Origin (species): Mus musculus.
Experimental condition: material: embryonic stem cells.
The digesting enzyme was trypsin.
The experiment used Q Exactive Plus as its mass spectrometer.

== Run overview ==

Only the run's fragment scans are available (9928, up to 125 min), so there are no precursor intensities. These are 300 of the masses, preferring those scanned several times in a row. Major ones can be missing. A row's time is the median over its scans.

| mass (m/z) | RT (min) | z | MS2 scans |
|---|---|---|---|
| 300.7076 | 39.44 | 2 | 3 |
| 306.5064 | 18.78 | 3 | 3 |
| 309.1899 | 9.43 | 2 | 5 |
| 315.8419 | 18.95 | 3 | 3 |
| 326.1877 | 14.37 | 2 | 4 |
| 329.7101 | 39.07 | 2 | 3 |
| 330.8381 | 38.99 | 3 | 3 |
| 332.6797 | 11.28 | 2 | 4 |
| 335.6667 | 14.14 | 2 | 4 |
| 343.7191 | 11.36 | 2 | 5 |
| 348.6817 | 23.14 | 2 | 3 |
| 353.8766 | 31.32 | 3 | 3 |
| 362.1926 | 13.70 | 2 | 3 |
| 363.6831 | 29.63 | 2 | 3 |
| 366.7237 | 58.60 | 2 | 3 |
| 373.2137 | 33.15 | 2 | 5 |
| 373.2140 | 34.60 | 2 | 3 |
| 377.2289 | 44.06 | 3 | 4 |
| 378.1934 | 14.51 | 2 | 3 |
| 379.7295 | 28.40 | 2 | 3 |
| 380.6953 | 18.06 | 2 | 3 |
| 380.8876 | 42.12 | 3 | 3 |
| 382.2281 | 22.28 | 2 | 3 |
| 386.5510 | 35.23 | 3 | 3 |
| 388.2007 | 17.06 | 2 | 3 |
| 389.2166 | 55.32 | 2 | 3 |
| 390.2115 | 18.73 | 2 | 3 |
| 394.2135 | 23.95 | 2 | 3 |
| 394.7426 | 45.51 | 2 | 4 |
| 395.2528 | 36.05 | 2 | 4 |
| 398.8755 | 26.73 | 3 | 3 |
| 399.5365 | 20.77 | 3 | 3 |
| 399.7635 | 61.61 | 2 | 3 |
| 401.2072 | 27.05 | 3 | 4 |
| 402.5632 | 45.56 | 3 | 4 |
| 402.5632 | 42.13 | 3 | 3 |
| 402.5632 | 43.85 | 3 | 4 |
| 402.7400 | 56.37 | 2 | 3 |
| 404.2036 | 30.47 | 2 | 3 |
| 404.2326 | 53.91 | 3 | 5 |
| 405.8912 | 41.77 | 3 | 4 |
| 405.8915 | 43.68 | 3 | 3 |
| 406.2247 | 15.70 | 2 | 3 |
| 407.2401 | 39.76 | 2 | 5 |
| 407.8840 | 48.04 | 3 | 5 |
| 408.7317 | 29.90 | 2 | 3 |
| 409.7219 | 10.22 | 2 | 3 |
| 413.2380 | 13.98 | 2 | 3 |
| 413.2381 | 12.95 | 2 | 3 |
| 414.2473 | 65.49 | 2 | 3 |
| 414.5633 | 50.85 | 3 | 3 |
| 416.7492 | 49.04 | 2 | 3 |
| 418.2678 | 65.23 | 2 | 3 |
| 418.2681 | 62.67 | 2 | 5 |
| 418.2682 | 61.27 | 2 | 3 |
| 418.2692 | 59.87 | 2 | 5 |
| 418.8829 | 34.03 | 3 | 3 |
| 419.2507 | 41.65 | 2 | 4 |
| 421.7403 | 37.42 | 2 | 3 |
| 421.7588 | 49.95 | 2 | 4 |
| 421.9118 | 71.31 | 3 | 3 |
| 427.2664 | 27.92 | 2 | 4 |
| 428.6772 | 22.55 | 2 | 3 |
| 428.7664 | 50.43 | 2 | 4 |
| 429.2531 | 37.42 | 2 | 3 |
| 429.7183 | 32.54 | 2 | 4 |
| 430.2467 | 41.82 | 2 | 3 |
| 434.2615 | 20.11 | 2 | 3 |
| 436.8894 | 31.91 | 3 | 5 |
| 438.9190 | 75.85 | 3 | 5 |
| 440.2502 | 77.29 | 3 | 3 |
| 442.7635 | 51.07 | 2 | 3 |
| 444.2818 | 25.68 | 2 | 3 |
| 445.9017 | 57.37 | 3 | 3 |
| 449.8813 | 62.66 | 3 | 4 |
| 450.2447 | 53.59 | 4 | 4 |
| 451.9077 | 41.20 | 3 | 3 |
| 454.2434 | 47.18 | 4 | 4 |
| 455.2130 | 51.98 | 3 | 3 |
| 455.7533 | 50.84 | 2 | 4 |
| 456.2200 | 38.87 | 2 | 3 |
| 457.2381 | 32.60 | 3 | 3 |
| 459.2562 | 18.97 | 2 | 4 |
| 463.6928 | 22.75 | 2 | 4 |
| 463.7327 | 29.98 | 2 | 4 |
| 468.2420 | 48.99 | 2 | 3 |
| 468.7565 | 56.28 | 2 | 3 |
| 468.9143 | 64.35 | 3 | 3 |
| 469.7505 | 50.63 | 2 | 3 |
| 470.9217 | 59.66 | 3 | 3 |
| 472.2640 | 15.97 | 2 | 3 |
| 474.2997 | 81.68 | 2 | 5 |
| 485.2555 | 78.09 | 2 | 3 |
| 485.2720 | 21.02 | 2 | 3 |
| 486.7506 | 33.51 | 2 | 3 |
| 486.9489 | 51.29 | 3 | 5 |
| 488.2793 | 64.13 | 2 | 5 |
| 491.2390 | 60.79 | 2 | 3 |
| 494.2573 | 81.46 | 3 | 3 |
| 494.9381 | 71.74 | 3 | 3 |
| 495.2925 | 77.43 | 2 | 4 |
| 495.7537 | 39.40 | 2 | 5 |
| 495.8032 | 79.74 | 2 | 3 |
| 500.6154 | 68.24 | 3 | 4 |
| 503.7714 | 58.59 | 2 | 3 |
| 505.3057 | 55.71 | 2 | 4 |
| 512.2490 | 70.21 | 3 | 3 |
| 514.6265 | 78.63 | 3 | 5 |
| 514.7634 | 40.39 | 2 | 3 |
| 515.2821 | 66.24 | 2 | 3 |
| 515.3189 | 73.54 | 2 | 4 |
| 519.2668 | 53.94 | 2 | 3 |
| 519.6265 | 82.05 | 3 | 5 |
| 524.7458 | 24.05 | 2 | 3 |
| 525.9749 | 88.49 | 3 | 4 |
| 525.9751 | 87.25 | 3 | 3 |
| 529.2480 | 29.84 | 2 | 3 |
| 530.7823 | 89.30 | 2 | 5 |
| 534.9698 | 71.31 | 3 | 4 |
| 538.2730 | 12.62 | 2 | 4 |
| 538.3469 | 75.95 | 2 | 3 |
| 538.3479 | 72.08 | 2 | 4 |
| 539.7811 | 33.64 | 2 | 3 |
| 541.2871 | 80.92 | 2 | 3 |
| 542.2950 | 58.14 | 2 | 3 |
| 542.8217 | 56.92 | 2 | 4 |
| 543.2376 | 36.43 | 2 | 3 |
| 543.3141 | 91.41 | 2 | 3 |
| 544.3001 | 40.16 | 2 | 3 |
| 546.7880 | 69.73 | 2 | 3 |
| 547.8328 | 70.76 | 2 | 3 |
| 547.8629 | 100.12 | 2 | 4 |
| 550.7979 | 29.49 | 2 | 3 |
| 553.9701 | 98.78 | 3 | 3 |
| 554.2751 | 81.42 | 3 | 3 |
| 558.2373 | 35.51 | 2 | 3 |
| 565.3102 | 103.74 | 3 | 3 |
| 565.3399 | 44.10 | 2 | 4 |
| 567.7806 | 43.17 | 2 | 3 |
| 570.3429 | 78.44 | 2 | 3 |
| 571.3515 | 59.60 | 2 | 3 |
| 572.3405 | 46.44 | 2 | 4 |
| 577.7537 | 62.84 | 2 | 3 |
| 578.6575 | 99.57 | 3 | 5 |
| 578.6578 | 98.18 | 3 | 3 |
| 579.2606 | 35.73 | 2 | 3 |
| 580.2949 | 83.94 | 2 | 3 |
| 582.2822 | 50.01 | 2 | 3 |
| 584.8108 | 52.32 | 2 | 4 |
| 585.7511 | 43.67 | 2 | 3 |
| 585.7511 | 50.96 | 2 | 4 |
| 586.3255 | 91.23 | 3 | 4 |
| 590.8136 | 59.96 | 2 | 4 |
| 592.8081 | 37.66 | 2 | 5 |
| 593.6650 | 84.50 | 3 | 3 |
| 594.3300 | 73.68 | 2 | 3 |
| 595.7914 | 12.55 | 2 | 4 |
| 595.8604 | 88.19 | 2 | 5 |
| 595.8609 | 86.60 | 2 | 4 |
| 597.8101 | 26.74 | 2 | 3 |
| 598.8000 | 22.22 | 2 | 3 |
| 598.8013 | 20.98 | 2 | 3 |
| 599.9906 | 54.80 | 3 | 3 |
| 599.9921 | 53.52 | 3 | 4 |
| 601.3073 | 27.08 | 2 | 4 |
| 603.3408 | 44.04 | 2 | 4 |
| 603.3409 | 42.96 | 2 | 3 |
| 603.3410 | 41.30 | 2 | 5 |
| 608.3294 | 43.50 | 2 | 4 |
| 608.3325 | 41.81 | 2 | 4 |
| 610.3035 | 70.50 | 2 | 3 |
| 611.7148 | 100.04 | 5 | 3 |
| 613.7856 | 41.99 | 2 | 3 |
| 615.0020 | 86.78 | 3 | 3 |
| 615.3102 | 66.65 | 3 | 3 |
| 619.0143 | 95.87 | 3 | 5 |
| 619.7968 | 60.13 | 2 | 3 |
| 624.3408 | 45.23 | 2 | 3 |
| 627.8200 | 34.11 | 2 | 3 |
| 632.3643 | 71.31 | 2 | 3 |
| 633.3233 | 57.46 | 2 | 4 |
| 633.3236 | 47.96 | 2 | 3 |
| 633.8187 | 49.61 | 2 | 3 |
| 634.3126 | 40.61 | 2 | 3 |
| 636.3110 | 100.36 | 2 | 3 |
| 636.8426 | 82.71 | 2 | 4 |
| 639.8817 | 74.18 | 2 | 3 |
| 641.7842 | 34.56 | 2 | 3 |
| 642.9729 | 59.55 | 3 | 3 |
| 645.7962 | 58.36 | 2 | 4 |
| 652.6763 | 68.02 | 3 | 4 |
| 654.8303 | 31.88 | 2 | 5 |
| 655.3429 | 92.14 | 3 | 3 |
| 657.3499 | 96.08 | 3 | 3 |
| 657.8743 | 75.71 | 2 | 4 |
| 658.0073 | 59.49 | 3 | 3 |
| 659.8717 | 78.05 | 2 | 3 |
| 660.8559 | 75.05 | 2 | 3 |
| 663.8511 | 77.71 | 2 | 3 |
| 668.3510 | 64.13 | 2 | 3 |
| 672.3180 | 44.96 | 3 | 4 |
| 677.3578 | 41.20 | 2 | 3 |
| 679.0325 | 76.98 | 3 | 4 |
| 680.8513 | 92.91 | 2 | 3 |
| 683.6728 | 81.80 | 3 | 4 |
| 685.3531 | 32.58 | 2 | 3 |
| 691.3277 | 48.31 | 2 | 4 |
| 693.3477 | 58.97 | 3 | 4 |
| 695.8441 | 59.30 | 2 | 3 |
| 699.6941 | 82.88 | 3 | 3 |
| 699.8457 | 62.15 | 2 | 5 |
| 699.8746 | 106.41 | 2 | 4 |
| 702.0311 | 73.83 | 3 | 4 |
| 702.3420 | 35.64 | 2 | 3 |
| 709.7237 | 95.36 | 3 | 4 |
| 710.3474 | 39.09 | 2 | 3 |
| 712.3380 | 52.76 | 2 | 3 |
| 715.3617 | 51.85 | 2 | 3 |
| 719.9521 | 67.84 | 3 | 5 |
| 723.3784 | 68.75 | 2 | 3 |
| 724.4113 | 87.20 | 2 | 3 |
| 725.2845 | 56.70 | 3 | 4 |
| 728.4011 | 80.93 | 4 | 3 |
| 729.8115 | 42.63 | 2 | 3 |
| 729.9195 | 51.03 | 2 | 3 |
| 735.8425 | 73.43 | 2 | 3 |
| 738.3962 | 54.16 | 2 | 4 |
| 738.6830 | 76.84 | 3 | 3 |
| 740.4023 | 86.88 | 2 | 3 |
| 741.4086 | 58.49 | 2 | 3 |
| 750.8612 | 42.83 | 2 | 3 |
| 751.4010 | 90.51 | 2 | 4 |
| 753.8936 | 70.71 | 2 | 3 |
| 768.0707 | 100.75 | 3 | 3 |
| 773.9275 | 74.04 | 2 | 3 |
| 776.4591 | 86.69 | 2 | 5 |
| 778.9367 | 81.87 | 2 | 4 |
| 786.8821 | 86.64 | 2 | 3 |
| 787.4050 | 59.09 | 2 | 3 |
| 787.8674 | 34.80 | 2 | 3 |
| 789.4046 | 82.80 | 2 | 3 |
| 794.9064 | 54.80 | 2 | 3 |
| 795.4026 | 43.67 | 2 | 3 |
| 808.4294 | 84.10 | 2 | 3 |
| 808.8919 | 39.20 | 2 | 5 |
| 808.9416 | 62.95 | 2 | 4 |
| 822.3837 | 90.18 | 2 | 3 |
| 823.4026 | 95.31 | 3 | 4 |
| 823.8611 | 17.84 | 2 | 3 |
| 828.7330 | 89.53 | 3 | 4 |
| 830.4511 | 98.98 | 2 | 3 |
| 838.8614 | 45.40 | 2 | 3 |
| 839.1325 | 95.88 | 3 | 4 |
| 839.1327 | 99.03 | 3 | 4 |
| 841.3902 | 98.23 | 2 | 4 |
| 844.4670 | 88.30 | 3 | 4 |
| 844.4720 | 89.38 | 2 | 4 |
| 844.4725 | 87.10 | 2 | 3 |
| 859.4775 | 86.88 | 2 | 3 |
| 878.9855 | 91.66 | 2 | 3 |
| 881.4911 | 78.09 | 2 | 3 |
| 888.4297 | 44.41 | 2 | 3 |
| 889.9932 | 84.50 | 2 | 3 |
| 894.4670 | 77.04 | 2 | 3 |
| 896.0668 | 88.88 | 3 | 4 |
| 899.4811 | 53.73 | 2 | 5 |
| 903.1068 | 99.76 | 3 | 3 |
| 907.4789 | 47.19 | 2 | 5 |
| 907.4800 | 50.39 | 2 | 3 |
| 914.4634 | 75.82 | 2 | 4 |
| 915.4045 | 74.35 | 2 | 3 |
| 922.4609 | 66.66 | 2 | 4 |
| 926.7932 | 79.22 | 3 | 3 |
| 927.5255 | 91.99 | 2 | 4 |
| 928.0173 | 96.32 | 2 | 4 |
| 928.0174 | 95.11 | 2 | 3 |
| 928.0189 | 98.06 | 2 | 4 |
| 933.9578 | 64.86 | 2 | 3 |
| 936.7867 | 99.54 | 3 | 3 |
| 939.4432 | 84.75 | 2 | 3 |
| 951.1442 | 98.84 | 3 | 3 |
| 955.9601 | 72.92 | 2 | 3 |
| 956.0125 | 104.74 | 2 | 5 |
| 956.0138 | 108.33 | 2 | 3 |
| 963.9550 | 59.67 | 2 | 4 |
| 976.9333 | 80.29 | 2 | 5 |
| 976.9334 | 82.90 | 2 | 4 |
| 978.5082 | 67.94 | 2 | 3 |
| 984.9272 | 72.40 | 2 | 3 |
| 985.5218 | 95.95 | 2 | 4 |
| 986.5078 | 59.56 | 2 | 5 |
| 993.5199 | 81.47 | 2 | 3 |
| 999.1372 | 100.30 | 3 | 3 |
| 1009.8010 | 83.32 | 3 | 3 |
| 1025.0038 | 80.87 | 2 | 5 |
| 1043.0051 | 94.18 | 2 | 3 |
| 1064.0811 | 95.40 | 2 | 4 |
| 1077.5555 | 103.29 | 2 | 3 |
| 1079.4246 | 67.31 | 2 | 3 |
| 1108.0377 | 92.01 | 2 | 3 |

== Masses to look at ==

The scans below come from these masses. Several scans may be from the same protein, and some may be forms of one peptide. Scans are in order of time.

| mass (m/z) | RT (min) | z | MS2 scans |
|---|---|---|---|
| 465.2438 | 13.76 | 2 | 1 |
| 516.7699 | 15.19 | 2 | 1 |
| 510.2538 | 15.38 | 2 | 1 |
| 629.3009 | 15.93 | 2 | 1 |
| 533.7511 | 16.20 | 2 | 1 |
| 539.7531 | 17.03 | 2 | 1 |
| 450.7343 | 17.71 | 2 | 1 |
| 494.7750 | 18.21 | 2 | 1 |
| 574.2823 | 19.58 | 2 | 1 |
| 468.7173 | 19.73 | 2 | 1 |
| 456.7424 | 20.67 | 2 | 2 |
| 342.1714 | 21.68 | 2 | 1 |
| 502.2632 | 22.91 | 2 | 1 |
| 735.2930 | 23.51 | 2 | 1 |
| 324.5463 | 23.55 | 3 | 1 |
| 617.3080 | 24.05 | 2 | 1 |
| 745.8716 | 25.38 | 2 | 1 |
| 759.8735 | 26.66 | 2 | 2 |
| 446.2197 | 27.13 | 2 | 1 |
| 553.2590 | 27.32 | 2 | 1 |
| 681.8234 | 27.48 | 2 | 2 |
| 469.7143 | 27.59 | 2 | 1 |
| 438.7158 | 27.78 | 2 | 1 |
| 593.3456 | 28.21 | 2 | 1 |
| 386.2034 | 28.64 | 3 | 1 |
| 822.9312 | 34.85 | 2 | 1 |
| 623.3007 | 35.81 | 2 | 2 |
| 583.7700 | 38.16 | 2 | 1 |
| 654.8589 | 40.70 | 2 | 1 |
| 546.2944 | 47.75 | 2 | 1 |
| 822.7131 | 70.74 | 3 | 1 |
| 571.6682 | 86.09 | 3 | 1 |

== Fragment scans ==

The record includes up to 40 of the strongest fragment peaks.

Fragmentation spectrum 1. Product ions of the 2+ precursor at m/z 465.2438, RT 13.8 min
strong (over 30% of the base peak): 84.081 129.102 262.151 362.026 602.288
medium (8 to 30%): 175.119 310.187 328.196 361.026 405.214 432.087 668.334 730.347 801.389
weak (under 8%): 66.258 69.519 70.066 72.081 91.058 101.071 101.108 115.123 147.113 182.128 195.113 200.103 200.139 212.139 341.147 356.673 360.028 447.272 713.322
Possible identities:
  KAQPQDSR [0.99]
Source protein: Splicing factor 3B subunit 2 (Sf3b2, Q3UJB0)
Explained peaks:
70.066 → imm(P)
84.081 → imm(K-NH3)
101.071 → imm(Q)
101.108 → a1+
175.119 → y1+
182.128 → b2-H2O+
200.103 → int(AQ)
200.139 → b2+
262.151 → y2+
310.187 → b3-H2O+
328.196 → b3+
341.147 → int(PQD)
356.673 → y6-H2O++
602.288 → y5+
668.334 → b6+
713.322 → y6-NH3+
730.347 → y6+
801.389 → y7+

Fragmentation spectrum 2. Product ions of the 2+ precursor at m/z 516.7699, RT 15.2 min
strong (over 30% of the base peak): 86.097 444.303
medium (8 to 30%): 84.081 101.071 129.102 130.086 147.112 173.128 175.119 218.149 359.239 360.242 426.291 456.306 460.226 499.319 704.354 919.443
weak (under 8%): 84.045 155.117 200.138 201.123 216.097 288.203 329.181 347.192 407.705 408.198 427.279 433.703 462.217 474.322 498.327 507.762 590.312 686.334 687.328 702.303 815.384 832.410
Possible identities:
  LSQNKDEAK [0.99]
Source protein: Poly [ADP-ribose] polymerase 1 (Parp1, P11103)
Explained peaks:
84.045 → imm(E-H2O)
84.081 → imm(K-NH3)
86.097 → imm(L/I)
101.071 → imm(Q)
129.102 → y1-H2O+
130.086 → y1-NH3+
147.112 → y1+
173.128 → a2+
200.138 → y2-H2O+
201.123 → b2+
216.097 → int(SQ)
218.149 → y2+
329.181 → b3+
347.192 → y3+
407.705 → y7-H2O++
408.198 → b7++
460.226 → y8++
462.217 → y4+
507.762 → parent-H2O++
590.312 → y5+
687.328 → y6-NH3+
704.354 → y6+
815.384 → b7+
832.410 → y7+
919.443 → y8+

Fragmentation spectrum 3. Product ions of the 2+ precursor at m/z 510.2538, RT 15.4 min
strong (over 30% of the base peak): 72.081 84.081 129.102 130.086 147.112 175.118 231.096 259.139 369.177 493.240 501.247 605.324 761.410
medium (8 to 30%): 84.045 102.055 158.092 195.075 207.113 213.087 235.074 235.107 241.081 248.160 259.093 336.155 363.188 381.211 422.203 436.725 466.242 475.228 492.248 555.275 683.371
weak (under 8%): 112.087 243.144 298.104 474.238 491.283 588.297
Possible identities:
  EEGVNKSEK [0.99]
Source protein: Poly [ADP-ribose] polymerase 1 (Parp1, P11103)
Explained peaks:
72.081 → imm(V)
84.045 → imm(E-H2O)
84.081 → imm(K-NH3)
102.055 → a1+
129.102 → y1-H2O+
130.086 → y1-NH3+
147.112 → y1+
231.096 → a2+
241.081 → b2-H2O+
243.144 → int(NK)
259.093 → b2+
298.104 → b3-H2O+
363.188 → y3+
381.211 → y7++
436.725 → y8-H2O++
491.283 → y4+
501.247 → parent-H2O++
588.297 → y5-NH3+
605.324 → y5+
761.410 → y7+

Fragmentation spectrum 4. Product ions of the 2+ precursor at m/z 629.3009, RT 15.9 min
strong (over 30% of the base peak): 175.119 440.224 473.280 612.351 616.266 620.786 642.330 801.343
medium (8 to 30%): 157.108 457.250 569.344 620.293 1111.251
Possible identities:
  RTENDGQPGQR [0.90]
Source protein: Serine/threonine-protein kinase RIO2 (Riok2, Q9CQS5)
Explained peaks:
157.108 → y1-H2O+
175.119 → y1+
440.224 → y4-NH3+
457.250 → y4+
616.266 → b5+
620.293 → parent-H2O++
620.786 → parent-NH3++
642.330 → y6+
801.343 → b7+

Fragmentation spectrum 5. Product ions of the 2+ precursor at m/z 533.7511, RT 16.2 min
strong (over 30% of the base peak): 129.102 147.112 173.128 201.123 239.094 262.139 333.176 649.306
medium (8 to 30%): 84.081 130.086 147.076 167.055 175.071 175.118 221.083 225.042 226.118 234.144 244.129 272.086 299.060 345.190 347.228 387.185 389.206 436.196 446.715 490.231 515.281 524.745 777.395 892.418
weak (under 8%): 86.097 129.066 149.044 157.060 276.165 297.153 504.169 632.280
Possible identities:
  SSDKNVC[Carbamidomethyl]TR [0.99]
Source protein: Telomere-associated protein RIF1 (Rif1, Q6PR54)
Explained peaks:
84.081 → imm(K-NH3)
147.076 → a2+
157.060 → b2-H2O+
175.071 → b2+
175.118 → y1+
272.086 → b3-H2O+
276.165 → y2+
389.206 → y6++
436.196 → y3+
446.715 → y7++
490.231 → y8++
524.745 → parent-H2O++
632.280 → y5-NH3+
649.306 → y5+
777.395 → y6+
892.418 → y7+

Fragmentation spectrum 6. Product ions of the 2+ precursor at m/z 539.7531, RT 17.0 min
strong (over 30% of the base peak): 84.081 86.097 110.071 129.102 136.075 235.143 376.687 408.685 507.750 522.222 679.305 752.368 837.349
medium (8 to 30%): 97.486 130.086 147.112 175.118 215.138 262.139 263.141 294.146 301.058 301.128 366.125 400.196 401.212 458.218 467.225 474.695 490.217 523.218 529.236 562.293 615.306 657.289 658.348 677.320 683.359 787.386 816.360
Possible identities:
  VYHEQQM[Oxidation]K [0.99]
Source protein: Telomere-associated protein RIF1 (Rif1, Q6PR54)
Explained peaks:
84.081 → imm(K-NH3)
110.071 → imm(H)
129.102 → y1-H2O+
130.086 → y1-NH3+
136.075 → imm(Y)
147.112 → y1+
235.143 → a2+
263.141 → b2+
294.146 → y2+
376.687 → y6-CH4SO++
400.196 → b3+
408.685 → y6++
458.218 → y7-CH4SO++
490.217 → y7++
507.750 → parent-CH4SO++
529.236 → b4+
615.306 → y5-CH4SO+
657.289 → b5+
679.305 → y5+
752.368 → y6-CH4SO+
816.360 → y6+

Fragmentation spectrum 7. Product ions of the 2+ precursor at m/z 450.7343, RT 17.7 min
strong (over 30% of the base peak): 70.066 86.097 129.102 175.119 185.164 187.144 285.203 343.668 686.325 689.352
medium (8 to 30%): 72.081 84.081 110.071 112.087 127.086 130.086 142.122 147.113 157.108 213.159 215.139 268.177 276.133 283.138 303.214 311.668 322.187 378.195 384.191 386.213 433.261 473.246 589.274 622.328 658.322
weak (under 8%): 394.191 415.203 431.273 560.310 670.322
Possible identities:
  ITPSHAM[Oxidation]K [0.99]
Source protein: U2 small nuclear ribonucleoprotein B'' (Snrpb2, Q9CQI7)
Explained peaks:
70.066 → imm(P)
84.081 → imm(K-NH3)
86.097 → imm(L/I)
110.071 → imm(H)
129.102 → y1-H2O+
130.086 → y1-NH3+
147.113 → y1+
187.144 → a2+
215.139 → b2+
311.668 → y6-CH4SO++
343.668 → y6++
394.191 → y7++
589.274 → y5+
622.328 → y6-CH4SO+
686.325 → y6+

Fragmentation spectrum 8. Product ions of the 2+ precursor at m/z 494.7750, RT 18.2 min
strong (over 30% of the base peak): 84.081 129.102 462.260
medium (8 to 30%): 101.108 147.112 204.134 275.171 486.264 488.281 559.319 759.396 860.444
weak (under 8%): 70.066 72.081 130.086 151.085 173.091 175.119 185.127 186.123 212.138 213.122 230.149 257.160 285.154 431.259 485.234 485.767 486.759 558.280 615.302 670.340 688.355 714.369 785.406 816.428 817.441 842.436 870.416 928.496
Possible identities:
  KTAEAGGVAGK [0.99]
Source protein: Poly [ADP-ribose] polymerase 1 (Parp1, P11103)
Explained peaks:
72.081 → imm(V)
84.081 → imm(K-NH3)
101.108 → a1+
129.102 → y1-H2O+
130.086 → y1-NH3+
147.112 → y1+
173.091 → int(TA)
186.123 → y2-H2O+
204.134 → y2+
212.138 → b2-H2O+
213.122 → b2-NH3+
230.149 → b2+
257.160 → y3-H2O+
275.171 → y3+
285.154 → int(AGGV)
431.259 → y5+
485.767 → parent-H2O++
486.264 → parent-NH3++
488.281 → y6+
558.280 → b6+
559.319 → y7+
615.302 → b7+
688.355 → y8+
714.369 → b8+
759.396 → y9+
785.406 → b9+
842.436 → b10+
860.444 → y10+

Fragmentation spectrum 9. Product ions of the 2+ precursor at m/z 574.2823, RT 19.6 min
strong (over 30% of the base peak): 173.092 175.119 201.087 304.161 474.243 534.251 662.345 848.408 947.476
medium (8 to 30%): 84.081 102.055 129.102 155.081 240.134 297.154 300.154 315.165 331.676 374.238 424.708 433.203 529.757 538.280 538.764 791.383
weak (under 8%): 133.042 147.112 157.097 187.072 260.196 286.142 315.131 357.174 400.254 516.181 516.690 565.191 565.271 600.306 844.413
Possible identities:
  AEVGEKTEER [0.99]
Source protein: Lamina-associated polypeptide 2, isoforms beta/delta/epsilon/gamma (Tmpo, Q61029)
Explained peaks:
84.081 → imm(K-NH3)
102.055 → imm(E)
129.102 → int(VG-CO)
157.097 → int(VG)
173.092 → a2+
175.119 → y1+
187.072 → int(GE)
201.087 → b2+
297.154 → int(GEK-H2O)
300.154 → b3+
304.161 → y2+
315.165 → int(GEK)
331.676 → y5++
357.174 → b4+
424.708 → y7++
433.203 → y3+
474.243 → y8++
529.757 → y9-H2O++
534.251 → y4+
538.764 → y9++
565.271 → parent-H2O++
662.345 → y5+
791.383 → y6+
848.408 → y7+
947.476 → y8+

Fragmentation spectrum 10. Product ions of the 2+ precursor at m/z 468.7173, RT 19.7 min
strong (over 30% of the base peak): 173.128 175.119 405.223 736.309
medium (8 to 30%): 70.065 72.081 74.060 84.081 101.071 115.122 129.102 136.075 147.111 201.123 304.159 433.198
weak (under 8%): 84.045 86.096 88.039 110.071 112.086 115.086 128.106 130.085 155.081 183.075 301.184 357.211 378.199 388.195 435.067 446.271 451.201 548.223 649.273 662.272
Possible identities:
  TVSTDEER [0.99]
Source protein: Telomere-associated protein RIF1 (Rif1, Q6PR54)
Explained peaks:
72.081 → imm(V)
74.060 → a1+
84.045 → imm(E-H2O)
88.039 → imm(D)
112.086 → imm(R-NH3)
173.128 → a2+
175.119 → y1+
201.123 → b2+
304.159 → y2+
433.198 → y3+
548.223 → y4+
649.273 → y5+
736.309 → y6+

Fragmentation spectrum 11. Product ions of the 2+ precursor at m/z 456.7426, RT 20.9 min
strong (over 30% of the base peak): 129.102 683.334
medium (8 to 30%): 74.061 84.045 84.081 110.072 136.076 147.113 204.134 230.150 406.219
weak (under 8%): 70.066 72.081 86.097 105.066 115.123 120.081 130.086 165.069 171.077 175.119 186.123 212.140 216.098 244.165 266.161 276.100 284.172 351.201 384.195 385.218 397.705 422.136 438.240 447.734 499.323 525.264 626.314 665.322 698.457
Possible identities:
  TKGTSSFGK [0.99]
Source protein: Large ribosomal subunit protein eL37 (Rpl37, Q9D823)
Explained peaks:
74.061 → a1+
84.081 → imm(K-NH3)
120.081 → imm(F)
129.102 → y1-H2O+
130.086 → y1-NH3+
147.113 → y1+
186.123 → y2-H2O+
204.134 → y2+
212.140 → b2-H2O+
230.150 → b2+
351.201 → y3+
397.705 → y8-NH3++
406.219 → y8++
447.734 → parent-H2O++
525.264 → y5+
626.314 → y6+
665.322 → y7-H2O+
683.334 → y7+

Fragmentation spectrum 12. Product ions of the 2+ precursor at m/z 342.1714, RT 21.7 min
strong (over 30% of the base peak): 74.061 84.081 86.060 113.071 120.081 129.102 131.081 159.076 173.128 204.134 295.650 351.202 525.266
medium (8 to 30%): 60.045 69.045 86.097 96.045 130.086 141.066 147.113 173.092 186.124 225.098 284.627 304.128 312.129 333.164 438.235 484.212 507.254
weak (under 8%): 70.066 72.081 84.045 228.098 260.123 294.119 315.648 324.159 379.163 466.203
Compared with scan 11, this peptide measures about 229.14 Da lighter. Recurring here: that scan's y1+, y2+, y3+ and y5+.
Possible identities:
  GTSSFGK [0.98]
Source protein: Large ribosomal subunit protein eL37 (Rpl37, Q9D823)
Explained peaks:
60.045 → imm(S)
74.061 → imm(T)
84.081 → imm(K-NH3)
120.081 → imm(F)
129.102 → y1-H2O+
130.086 → y1-NH3+
131.081 → a2+
141.066 → b2-H2O+
147.113 → y1+
159.076 → b2+
186.124 → y2-H2O+
204.134 → y2+
228.098 → b3-H2O+
333.164 → parent-H2O++
351.202 → y3+
379.163 → int(SSFG)
438.235 → y4+
507.254 → y5-H2O+
525.266 → y5+

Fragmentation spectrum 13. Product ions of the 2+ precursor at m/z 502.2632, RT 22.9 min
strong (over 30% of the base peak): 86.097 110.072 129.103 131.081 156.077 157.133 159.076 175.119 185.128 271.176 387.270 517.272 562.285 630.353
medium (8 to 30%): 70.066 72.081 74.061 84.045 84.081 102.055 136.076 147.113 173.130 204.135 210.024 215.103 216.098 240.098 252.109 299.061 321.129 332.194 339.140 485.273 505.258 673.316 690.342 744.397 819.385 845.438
Possible identities:
  SATNLGQQGK [0.99]
Source protein: Rac GTPase-activating protein 1 (Racgap1, Q9WVM1)
Explained peaks:
74.061 → imm(T)
84.045 → imm(Q-NH3)
84.081 → imm(K-NH3)
86.097 → imm(L/I)
129.103 → y1-H2O+
131.081 → a2+
147.113 → y1+
159.076 → b2+
204.135 → y2+
332.194 → y3+
517.272 → y5+
630.353 → y6+
744.397 → y7+
845.438 → y8+

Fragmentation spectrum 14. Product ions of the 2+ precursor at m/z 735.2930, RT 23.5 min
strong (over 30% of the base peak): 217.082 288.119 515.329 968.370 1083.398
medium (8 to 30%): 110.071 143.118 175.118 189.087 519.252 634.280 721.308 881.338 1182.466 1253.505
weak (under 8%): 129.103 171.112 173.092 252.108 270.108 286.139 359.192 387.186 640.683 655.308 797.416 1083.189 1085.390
Possible identities:
  SEAVDSC[Carbamidomethyl]SDSQER [0.99]
Source protein: Telomere-associated protein RIF1 (Rif1, Q6PR54)
Explained peaks:
143.118 → int(AV-CO)
171.112 → int(AV)
175.118 → y1+
189.087 → a2+
217.082 → b2+
270.108 → b3-H2O+
286.139 → int(AVD)
288.119 → b3+
359.192 → a4+
387.186 → b4+
519.252 → y4+
634.280 → y5+
721.308 → y6+
881.338 → y7+
968.370 → y8+
1083.398 → y9+
1182.466 → y10+
1253.505 → y11+

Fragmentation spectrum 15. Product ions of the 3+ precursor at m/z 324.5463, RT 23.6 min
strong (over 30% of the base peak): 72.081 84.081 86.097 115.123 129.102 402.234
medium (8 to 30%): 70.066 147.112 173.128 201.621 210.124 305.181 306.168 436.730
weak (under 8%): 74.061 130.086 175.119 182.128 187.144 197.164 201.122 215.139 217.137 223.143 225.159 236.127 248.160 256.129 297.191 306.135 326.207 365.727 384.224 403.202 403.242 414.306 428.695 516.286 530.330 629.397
Possible identities:
  KLTVKPGTK [0.99]
Source protein: Poly [ADP-ribose] polymerase 1 (Parp1, P11103)
Explained peaks:
70.066 → imm(P)
72.081 → imm(V)
74.061 → y1++
84.081 → imm(K-NH3)
86.097 → imm(L/I)
129.102 → y1-H2O+
130.086 → y1-NH3+
147.112 → y1+
201.621 → y4++
225.159 → b2-NH3+
248.160 → y2+
256.129 → int(PGT)
305.181 → y3+
326.207 → b3-NH3+
365.727 → y7++
384.224 → y4-H2O+
402.234 → y4+
530.330 → y5+
629.397 → y6+

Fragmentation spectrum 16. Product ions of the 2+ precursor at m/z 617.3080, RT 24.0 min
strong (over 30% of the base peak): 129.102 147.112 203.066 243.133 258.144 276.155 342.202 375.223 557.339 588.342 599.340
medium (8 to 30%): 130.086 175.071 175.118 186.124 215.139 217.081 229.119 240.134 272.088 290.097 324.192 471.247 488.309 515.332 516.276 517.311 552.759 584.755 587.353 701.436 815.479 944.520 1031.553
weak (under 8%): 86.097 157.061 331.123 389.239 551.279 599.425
Possible identities:
  SDSENLANAGKK [0.99]
Source protein: Telomere-associated protein RIF1 (Rif1, Q6PR54)
Explained peaks:
86.097 → imm(L/I)
129.102 → y1-H2O+
130.086 → y1-NH3+
147.112 → y1+
175.071 → a2+
203.066 → b2+
272.088 → b3-H2O+
290.097 → b3+
331.123 → int(SEN)
516.276 → y10++
517.311 → y5+
588.342 → y6+
701.436 → y7+
815.479 → y8+
944.520 → y9+
1031.553 → y10+

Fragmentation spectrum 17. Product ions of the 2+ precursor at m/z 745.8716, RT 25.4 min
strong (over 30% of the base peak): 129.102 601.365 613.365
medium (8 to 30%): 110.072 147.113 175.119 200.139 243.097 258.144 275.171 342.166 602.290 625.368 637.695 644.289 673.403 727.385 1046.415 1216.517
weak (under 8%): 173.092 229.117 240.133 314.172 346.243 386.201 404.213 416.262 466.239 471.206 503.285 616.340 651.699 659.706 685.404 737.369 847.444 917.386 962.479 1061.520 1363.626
Possible identities:
  KGDEVDGTDEVAKK [0.90]
Source protein: Poly [ADP-ribose] polymerase 1 (Parp1, P11103)
Explained peaks:
129.102 → y1-H2O+
147.113 → y1+
346.243 → y3+
644.289 → b6+
737.369 → parent-NH3++
847.444 → y8+
917.386 → b9+
962.479 → y9+
1046.415 → b10+
1216.517 → b12+

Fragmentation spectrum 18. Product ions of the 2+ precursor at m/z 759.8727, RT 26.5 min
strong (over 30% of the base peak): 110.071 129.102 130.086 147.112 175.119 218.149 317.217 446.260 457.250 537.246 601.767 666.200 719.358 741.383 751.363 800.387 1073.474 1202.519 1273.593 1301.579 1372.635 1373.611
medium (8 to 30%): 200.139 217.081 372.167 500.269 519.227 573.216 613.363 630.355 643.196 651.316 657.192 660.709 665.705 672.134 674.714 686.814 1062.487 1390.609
Possible identities:
  RKGDEVDGTDEVAK [0.90]
Source protein: Poly [ADP-ribose] polymerase 1 (Parp1, P11103)
Explained peaks:
129.102 → y1-H2O+
130.086 → y1-NH3+
147.112 → y1+
200.139 → y2-H2O+
217.081 → int(TD)
218.149 → y2+
317.217 → y3+
446.260 → y4+
457.250 → b4+
537.246 → b10++
601.767 → b11++
686.814 → b13++
719.358 → y7+
751.363 → parent-NH3++
800.387 → b7+
1062.487 → y10+
1073.474 → b10+
1202.519 → b11+
1273.593 → a12+
1301.579 → b12+
1372.635 → b13+

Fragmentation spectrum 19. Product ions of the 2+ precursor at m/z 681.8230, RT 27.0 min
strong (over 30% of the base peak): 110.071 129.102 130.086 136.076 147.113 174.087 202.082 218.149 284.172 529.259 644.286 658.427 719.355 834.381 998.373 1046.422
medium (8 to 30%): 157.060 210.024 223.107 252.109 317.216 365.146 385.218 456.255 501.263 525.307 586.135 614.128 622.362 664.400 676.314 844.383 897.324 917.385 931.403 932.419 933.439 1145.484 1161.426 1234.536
Relative to scan 17, the neutral mass is about 128.10 Da lighter. Shared peaks include that scan's b6+, b9+, b10+ and y1+. Moved by the same mass: that scan's y3+ to 218.149 (y2+ here), y8+ to 719.355 (y7+ here), y9+ to 834.381 (y8+ here).
Possible identities:
  KGDEVDGTDEVAK [0.99]
Source protein: Poly [ADP-ribose] polymerase 1 (Parp1, P11103)
Explained peaks:
129.102 → y1-H2O+
130.086 → y1-NH3+
147.113 → y1+
218.149 → y2+
317.216 → y3+
501.263 → a5+
529.259 → b5+
644.286 → b6+
719.355 → y7+
834.381 → y8+
917.385 → b9+
933.439 → y9+
1046.422 → b10+
1145.484 → b11+
1234.536 → y12+

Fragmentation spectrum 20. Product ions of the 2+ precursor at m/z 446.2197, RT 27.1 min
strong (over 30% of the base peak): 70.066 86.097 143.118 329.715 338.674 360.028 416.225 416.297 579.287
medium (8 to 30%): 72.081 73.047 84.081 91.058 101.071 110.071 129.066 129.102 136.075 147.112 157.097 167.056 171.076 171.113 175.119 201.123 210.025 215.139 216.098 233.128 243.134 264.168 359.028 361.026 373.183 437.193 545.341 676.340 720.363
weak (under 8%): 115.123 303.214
Possible identities:
  GASPYGSPR [0.99]
Source protein: Telomere-associated protein RIF1 (Rif1, Q6PR54)
Explained peaks:
70.066 → imm(P)
101.071 → a2+
129.066 → b2+
136.075 → imm(Y)
175.119 → y1+
216.098 → b3+
338.674 → y6++
373.183 → y7-H2O++
416.225 → y4+
579.287 → y5+
676.340 → y6+

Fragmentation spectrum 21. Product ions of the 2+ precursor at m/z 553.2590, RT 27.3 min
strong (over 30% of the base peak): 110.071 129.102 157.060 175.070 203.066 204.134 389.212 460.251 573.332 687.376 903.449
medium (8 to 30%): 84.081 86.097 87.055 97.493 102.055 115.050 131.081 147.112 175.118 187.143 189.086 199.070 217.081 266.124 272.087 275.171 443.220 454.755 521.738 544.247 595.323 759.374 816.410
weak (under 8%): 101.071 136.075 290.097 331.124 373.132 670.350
Compared with scan 16, the neutral mass is about 128.10 Da lighter. Shared peaks include scan 16's b2+, b3+ and y1+. Shifted by that mass: scan 16's y5+ to 389.212 (y4+ here), y6+ to 460.251 (y5+ here), y7+ to 573.332 (y6+ here), y8+ to 687.376 (y7+ here), y9+ to 816.410 (y8+ here).
Possible identities:
  SDSENLANAGK [0.99]
Source protein: Telomere-associated protein RIF1 (Rif1, Q6PR54)
Explained peaks:
84.081 → imm(K-NH3)
86.097 → imm(L/I)
87.055 → imm(N)
102.055 → imm(E)
129.102 → y1-H2O+
147.112 → y1+
175.070 → a2+
189.086 → int(SE-CO)
199.070 → int(SE-H2O)
203.066 → b2+
204.134 → y2+
217.081 → int(SE)
272.087 → b3-H2O+
275.171 → y3+
290.097 → b3+
331.124 → int(SEN)
389.212 → y4+
443.220 → y5-NH3+
460.251 → y5+
544.247 → parent-H2O++
573.332 → y6+
670.350 → y7-NH3+
687.376 → y7+
816.410 → y8+
903.449 → y9+

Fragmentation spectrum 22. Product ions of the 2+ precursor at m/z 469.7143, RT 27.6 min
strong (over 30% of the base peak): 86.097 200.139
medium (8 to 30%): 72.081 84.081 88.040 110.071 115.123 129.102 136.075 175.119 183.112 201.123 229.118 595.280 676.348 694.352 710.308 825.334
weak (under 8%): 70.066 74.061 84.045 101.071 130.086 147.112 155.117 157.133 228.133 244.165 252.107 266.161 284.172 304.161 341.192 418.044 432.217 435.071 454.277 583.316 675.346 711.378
Possible identities:
  LDDYQER [0.99]
Source protein: Caprin-1 (Caprin1, Q60865)
Explained peaks:
84.045 → imm(E-H2O)
86.097 → imm(L/I)
88.040 → imm(D)
101.071 → imm(Q)
136.075 → imm(Y)
175.119 → y1+
201.123 → a2+
229.118 → b2+
304.161 → y2+
432.217 → y3+
595.280 → y4+
710.308 → y5+
825.334 → y6+

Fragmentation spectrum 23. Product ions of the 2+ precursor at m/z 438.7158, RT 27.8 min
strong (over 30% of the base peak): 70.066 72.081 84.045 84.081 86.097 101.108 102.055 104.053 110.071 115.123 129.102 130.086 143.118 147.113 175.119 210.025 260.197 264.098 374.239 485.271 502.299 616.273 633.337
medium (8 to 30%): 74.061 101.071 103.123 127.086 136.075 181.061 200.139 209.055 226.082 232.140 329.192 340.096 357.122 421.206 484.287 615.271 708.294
Possible identities:
  ENMQNIK [0.99]
Source protein: Serine/threonine-protein kinase RIO2 (Riok2, Q9CQS5)
Explained peaks:
84.045 → imm(E-H2O)
84.081 → imm(K-NH3)
86.097 → imm(L/I)
101.071 → imm(Q)
101.108 → imm(K)
102.055 → a1+
104.053 → imm(M)
129.102 → y1-H2O+
130.086 → y1-NH3+
147.113 → y1+
226.082 → b2-H2O+
260.197 → y2+
357.122 → b3-H2O+
374.239 → y3+
484.287 → y4-H2O+
485.271 → y4-NH3+
502.299 → y4+
633.337 → y5+

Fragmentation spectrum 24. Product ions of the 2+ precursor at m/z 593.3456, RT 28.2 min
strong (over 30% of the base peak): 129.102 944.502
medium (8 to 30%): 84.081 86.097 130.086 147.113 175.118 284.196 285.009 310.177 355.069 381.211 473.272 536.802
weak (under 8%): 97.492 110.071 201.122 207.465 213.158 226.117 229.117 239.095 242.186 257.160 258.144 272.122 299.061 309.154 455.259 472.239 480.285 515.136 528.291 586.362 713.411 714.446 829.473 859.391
Possible identities:
  IKDDKLPTQK [0.99]
Source protein: Telomere-associated protein RIF1 (Rif1, Q6PR54)
Explained peaks:
84.081 → imm(K-NH3)
86.097 → imm(L/I)
129.102 → y1-H2O+
130.086 → y1-NH3+
147.113 → y1+
242.186 → b2+
257.160 → y2-H2O+
258.144 → y2-NH3+
455.259 → y4-H2O+
472.239 → b4+
473.272 → y4+
528.291 → y9-NH3++
536.802 → y9++
586.362 → y5+
713.411 → b6+
714.446 → y6+
829.473 → y7+
944.502 → y8+

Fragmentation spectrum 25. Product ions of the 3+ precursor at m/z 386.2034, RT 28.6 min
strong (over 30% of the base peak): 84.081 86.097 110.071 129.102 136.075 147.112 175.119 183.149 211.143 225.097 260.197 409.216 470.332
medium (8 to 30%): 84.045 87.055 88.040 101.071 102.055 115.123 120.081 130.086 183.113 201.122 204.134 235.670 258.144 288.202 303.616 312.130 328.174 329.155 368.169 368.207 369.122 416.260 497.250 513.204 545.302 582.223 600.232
Possible identities:
  SHSSNSSPIIK [0.99]
Source protein: Telomere-associated protein RIF1 (Rif1, Q6PR54)
Explained peaks:
84.081 → imm(K-NH3)
86.097 → imm(L/I)
87.055 → imm(N)
110.071 → imm(H)
129.102 → y1-H2O+
130.086 → y1-NH3+
147.112 → y1+
225.097 → b2+
235.670 → y4++
260.197 → y2+
312.130 → b3+
470.332 → y4+
513.204 → b5+
582.223 → b6-H2O+
600.232 → b6+

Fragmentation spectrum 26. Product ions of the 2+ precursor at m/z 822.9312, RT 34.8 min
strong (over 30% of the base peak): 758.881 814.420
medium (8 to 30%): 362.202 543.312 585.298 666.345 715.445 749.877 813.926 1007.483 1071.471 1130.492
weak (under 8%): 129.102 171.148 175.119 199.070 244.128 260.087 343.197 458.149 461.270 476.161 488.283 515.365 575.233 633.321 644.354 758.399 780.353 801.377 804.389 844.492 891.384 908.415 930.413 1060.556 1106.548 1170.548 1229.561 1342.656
Possible identities:
  VVDRDSEEAEVIRK [0.99]
Source protein: Poly [ADP-ribose] polymerase 1 (Parp1, P11103)
Explained peaks:
129.102 → y1-H2O+
171.148 → a2+
515.365 → y4+
585.298 → b5+
666.345 → y11++
715.445 → y6+
749.877 → b13++
801.377 → b7+
813.926 → parent-H2O++
814.420 → parent-NH3++
844.492 → y7+
930.413 → b8+
1060.556 → y9+
1130.492 → b10+
1229.561 → b11+
1342.656 → b12+
Another precursor seems to contribute: SGDSEVYQM[Oxidation]GDVSQK [z=2] - b3+ 260.087, y3+ 362.202, y4+ 461.270, b5+ 476.161, b6+ 575.233, y6+ 633.321, y7+ 780.353, y8+ 908.415, y9+ 1071.471, y10+ 1170.548

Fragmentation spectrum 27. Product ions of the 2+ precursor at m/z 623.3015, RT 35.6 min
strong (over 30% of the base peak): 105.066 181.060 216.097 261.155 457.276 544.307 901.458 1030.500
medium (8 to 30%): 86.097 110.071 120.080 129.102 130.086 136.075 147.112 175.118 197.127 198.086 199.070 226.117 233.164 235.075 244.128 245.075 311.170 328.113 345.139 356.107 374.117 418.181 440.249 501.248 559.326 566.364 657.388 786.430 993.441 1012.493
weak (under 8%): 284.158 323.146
Possible identities:
  SQEDEISPVNK [0.99]
Source protein: Telomere-associated protein RIF1 (Rif1, Q6PR54)
Explained peaks:
86.097 → imm(L/I)
129.102 → y1-H2O+
130.086 → y1-NH3+
147.112 → y1+
197.127 → int(PV)
198.086 → b2-H2O+
199.070 → b2-NH3+
216.097 → b2+
244.128 → y2-NH3+
245.075 → int(ED)
261.155 → y2+
284.158 → int(SPV)
311.170 → int(PVN)
328.113 → b3-NH3+
345.139 → b3+
356.107 → int(EDE-H2O)
374.117 → int(EDE)
440.249 → y4-NH3+
457.276 → y4+
544.307 → y5+
657.388 → y6+
786.430 → y7+
901.458 → y8+
1012.493 → y9-H2O+
1030.500 → y9+

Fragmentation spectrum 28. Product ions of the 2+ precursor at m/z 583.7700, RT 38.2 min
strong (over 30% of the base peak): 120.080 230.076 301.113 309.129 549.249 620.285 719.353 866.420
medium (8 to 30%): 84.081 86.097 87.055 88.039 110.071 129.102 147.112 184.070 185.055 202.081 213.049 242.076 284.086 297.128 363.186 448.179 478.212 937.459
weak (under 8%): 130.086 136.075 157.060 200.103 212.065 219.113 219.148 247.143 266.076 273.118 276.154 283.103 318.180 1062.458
Possible identities:
  NDAFVAADSEK [0.99]
Source protein: Telomere-associated protein RIF1 (Rif1, Q6PR54)
Explained peaks:
84.081 → imm(K-NH3)
87.055 → a1+
88.039 → imm(D)
120.080 → imm(F)
129.102 → y1-H2O+
130.086 → y1-NH3+
147.112 → y1+
202.081 → a2+
212.065 → b2-H2O+
213.049 → b2-NH3+
219.113 → int(AF)
219.148 → int(FV-CO)
230.076 → b2+
247.143 → int(FV)
273.118 → a3+
276.154 → y2+
283.103 → b3-H2O+
284.086 → b3-NH3+
301.113 → b3+
318.180 → int(AFV)
363.186 → y3+
448.179 → b4+
478.212 → y4+
549.249 → y5+
620.285 → y6+
719.353 → y7+
866.420 → y8+
937.459 → y9+

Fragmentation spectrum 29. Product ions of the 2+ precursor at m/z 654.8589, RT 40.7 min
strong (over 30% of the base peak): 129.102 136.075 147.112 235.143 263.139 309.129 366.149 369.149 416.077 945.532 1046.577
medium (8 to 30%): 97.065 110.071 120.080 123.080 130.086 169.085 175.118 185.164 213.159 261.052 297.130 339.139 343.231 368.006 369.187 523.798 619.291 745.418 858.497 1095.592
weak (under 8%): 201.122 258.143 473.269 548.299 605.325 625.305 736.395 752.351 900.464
Possible identities:
  VYTSLNNKLEK [0.99]
Source protein: Telomere-associated protein RIF1 (Rif1, Q6PR54)
Explained peaks:
129.102 → y1-H2O+
130.086 → y1-NH3+
136.075 → imm(Y)
147.112 → y1+
201.122 → int(SL)
235.143 → a2+
258.143 → y2-H2O+
263.139 → b2+
473.269 → y8++
523.798 → y9++
605.325 → y10++
745.418 → y6+
858.497 → y7+
945.532 → y8+
1046.577 → y9+

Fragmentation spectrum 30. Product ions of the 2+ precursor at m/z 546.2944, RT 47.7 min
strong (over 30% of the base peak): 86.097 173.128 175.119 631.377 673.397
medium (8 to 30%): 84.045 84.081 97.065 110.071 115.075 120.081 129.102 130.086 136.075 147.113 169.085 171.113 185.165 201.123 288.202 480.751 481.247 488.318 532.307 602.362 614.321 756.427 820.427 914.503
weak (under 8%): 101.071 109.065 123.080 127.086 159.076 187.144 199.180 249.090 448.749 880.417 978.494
Possible identities:
  LGTM[Oxidation]ANSIIR [0.90]
Source protein: Telomere-associated protein RIF1 (Rif1, Q6PR54)
Explained peaks:
86.097 → imm(L/I)
159.076 → int(GT)
171.113 → b2+
173.128 → int(SI-CO)
175.119 → y1+
201.123 → int(SI)
249.090 → int(TM[Oxidation])
288.202 → y2+
480.751 → y9-H2O++
481.247 → y9-NH3++
488.318 → y4+
602.362 → y5+
673.397 → y6+
820.427 → y7+
914.503 → y9-CH4SO+
978.494 → y9+

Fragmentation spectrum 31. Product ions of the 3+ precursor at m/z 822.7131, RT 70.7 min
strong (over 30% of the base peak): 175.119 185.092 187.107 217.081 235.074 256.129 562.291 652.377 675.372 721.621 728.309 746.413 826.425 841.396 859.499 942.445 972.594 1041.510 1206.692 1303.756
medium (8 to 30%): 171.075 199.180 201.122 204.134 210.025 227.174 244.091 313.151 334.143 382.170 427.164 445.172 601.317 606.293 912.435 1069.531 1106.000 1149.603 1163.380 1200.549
Possible identities:
  SPAGSEDC[Carbamidomethyl]DDEPPHLIALSSVNR [0.99]
Source protein: Serine/threonine-protein kinase RIO2 (Riok2, Q9CQS5)
Explained peaks:
175.119 → y1+
185.092 → b2+
187.107 → int(SV)
199.180 → int(LI-CO)
201.122 → int(LS)
217.081 → int(SE)
227.174 → int(LI)
256.129 → b3+
313.151 → b4+
382.170 → b5-H2O+
562.291 → y5+
652.377 → y12++
675.372 → y6+
746.413 → y7+
859.499 → y8+
972.594 → y9+
1106.000 → y20++
1163.380 → b11+
1206.692 → y11+
1303.756 → y12+

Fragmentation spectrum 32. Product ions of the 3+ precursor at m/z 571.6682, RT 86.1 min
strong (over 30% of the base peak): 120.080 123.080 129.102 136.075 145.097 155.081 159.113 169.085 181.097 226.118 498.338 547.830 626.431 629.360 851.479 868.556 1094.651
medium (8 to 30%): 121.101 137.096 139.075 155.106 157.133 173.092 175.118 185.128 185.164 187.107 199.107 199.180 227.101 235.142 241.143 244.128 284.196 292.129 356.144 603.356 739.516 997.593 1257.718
Possible identities:
  ATALVYPEELKPILR [0.99]
Source protein: Telomere-associated protein RIF1 (Rif1, Q6PR54)
Explained peaks:
136.075 → imm(Y)
145.097 → a2+
155.081 → b2-H2O+
157.133 → int(AL-CO)
173.092 → b2+
175.118 → y1+
185.128 → int(AL)
199.107 → int(PE-CO)
226.118 → b3-H2O+
227.101 → int(PE)
244.128 → b3+
284.196 → int(ALV)
356.144 → int(PEE)
498.338 → y4+
547.830 → y9++
626.431 → y5+
629.360 → y10++
739.516 → y6+
868.556 → y7+
997.593 → y8+
1094.651 → y9+
1257.718 → y10+

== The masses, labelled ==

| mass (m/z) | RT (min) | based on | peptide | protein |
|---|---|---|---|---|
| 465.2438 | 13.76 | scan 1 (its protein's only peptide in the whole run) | KAQPQDSR | Sf3b2 (rests on one peptide) |
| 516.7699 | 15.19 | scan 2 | LSQNKDEAK | Parp1 |
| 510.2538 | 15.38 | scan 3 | EEGVNKSEK | Parp1 |
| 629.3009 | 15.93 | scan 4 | RTENDGQPGQR | Riok2 |
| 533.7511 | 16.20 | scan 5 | SSDKNVC[Carbamidomethyl]TR | Rif1 |
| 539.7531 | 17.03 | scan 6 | VYHEQQM[Oxidation]K | Rif1 |
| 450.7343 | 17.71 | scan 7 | ITPSHAM[Oxidation]K | Snrpb2 |
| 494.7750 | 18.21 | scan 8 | KTAEAGGVAGK | Parp1 |
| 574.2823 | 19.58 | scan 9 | AEVGEKTEER | Tmpo |
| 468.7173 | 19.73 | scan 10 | TVSTDEER | Rif1 |
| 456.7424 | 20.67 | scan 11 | TKGTSSFGK | Rpl37 |
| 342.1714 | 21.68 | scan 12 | GTSSFGK | Rpl37 |
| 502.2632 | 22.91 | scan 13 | SATNLGQQGK | Racgap1 |
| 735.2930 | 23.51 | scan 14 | SEAVDSC[Carbamidomethyl]SDSQER | Rif1 |
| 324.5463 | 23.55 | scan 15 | KLTVKPGTK | Parp1 |
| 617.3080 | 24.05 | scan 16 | SDSENLANAGKK | Rif1 |
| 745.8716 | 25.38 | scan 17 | KGDEVDGTDEVAKK | Parp1 |
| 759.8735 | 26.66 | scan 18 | RKGDEVDGTDEVAK | Parp1 |
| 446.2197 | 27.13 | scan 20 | GASPYGSPR | Rif1 |
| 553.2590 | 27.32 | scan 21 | SDSENLANAGK | Rif1 |
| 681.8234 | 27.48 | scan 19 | KGDEVDGTDEVAK | Parp1 |
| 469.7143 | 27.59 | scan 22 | LDDYQER | Caprin1 |
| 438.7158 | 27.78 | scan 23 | ENMQNIK | Riok2 |
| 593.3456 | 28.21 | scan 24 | IKDDKLPTQK | Rif1 |
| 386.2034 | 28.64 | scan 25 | SHSSNSSPIIK | Rif1 |
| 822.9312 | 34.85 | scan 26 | VVDRDSEEAEVIRK | Parp1 |
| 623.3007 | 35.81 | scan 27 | SQEDEISPVNK | Rif1 |
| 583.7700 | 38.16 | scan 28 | NDAFVAADSEK | Rif1 |
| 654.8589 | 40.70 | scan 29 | VYTSLNNKLEK | Rif1 |
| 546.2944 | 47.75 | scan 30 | LGTM[Oxidation]ANSIIR | Rif1 |
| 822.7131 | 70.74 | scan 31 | SPAGSEDC[Carbamidomethyl]DDEPPHLIALSSVNR | Riok2 |
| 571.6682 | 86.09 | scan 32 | ATALVYPEELKPILR | Rif1 |

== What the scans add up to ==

- Scans 2, 3, 8, 15, 17, 18, 19 and 26: 8 peptides of Poly [ADP-ribose] polymerase 1 (Parp1, P11103). These scans cover residues 87-97, 208-222, 401-409, 512-520, 653-661 and 802-815 of its 1013 residues.
- Scans 4, 23 and 31: 3 peptides of Serine/threonine-protein kinase RIO2 (Riok2, Q9CQS5). These scans cover residues 422-455 and 530-536 of its 547 residues.
- Scans 5, 6, 10, 14, 16, 20, 21, 24, 25, 27, 28, 29, 30 and 32: 14 peptides of Telomere-associated protein RIF1 (Rif1, Q6PR54). These scans cover residues 110-118, 399-407, 874-884, 939-953, 1270-1281, 1407-1419, 1443-1452, 1881-1891, 2138-2148, 2176-2186, 2308-2315, 2339-2346 and 2396-2405 of its 2419 residues.
- Scans 11 and 12: 2 peptides of Large ribosomal subunit protein eL37 (Rpl37, Q9D823). These scans cover residues 2-10 of its 97 residues.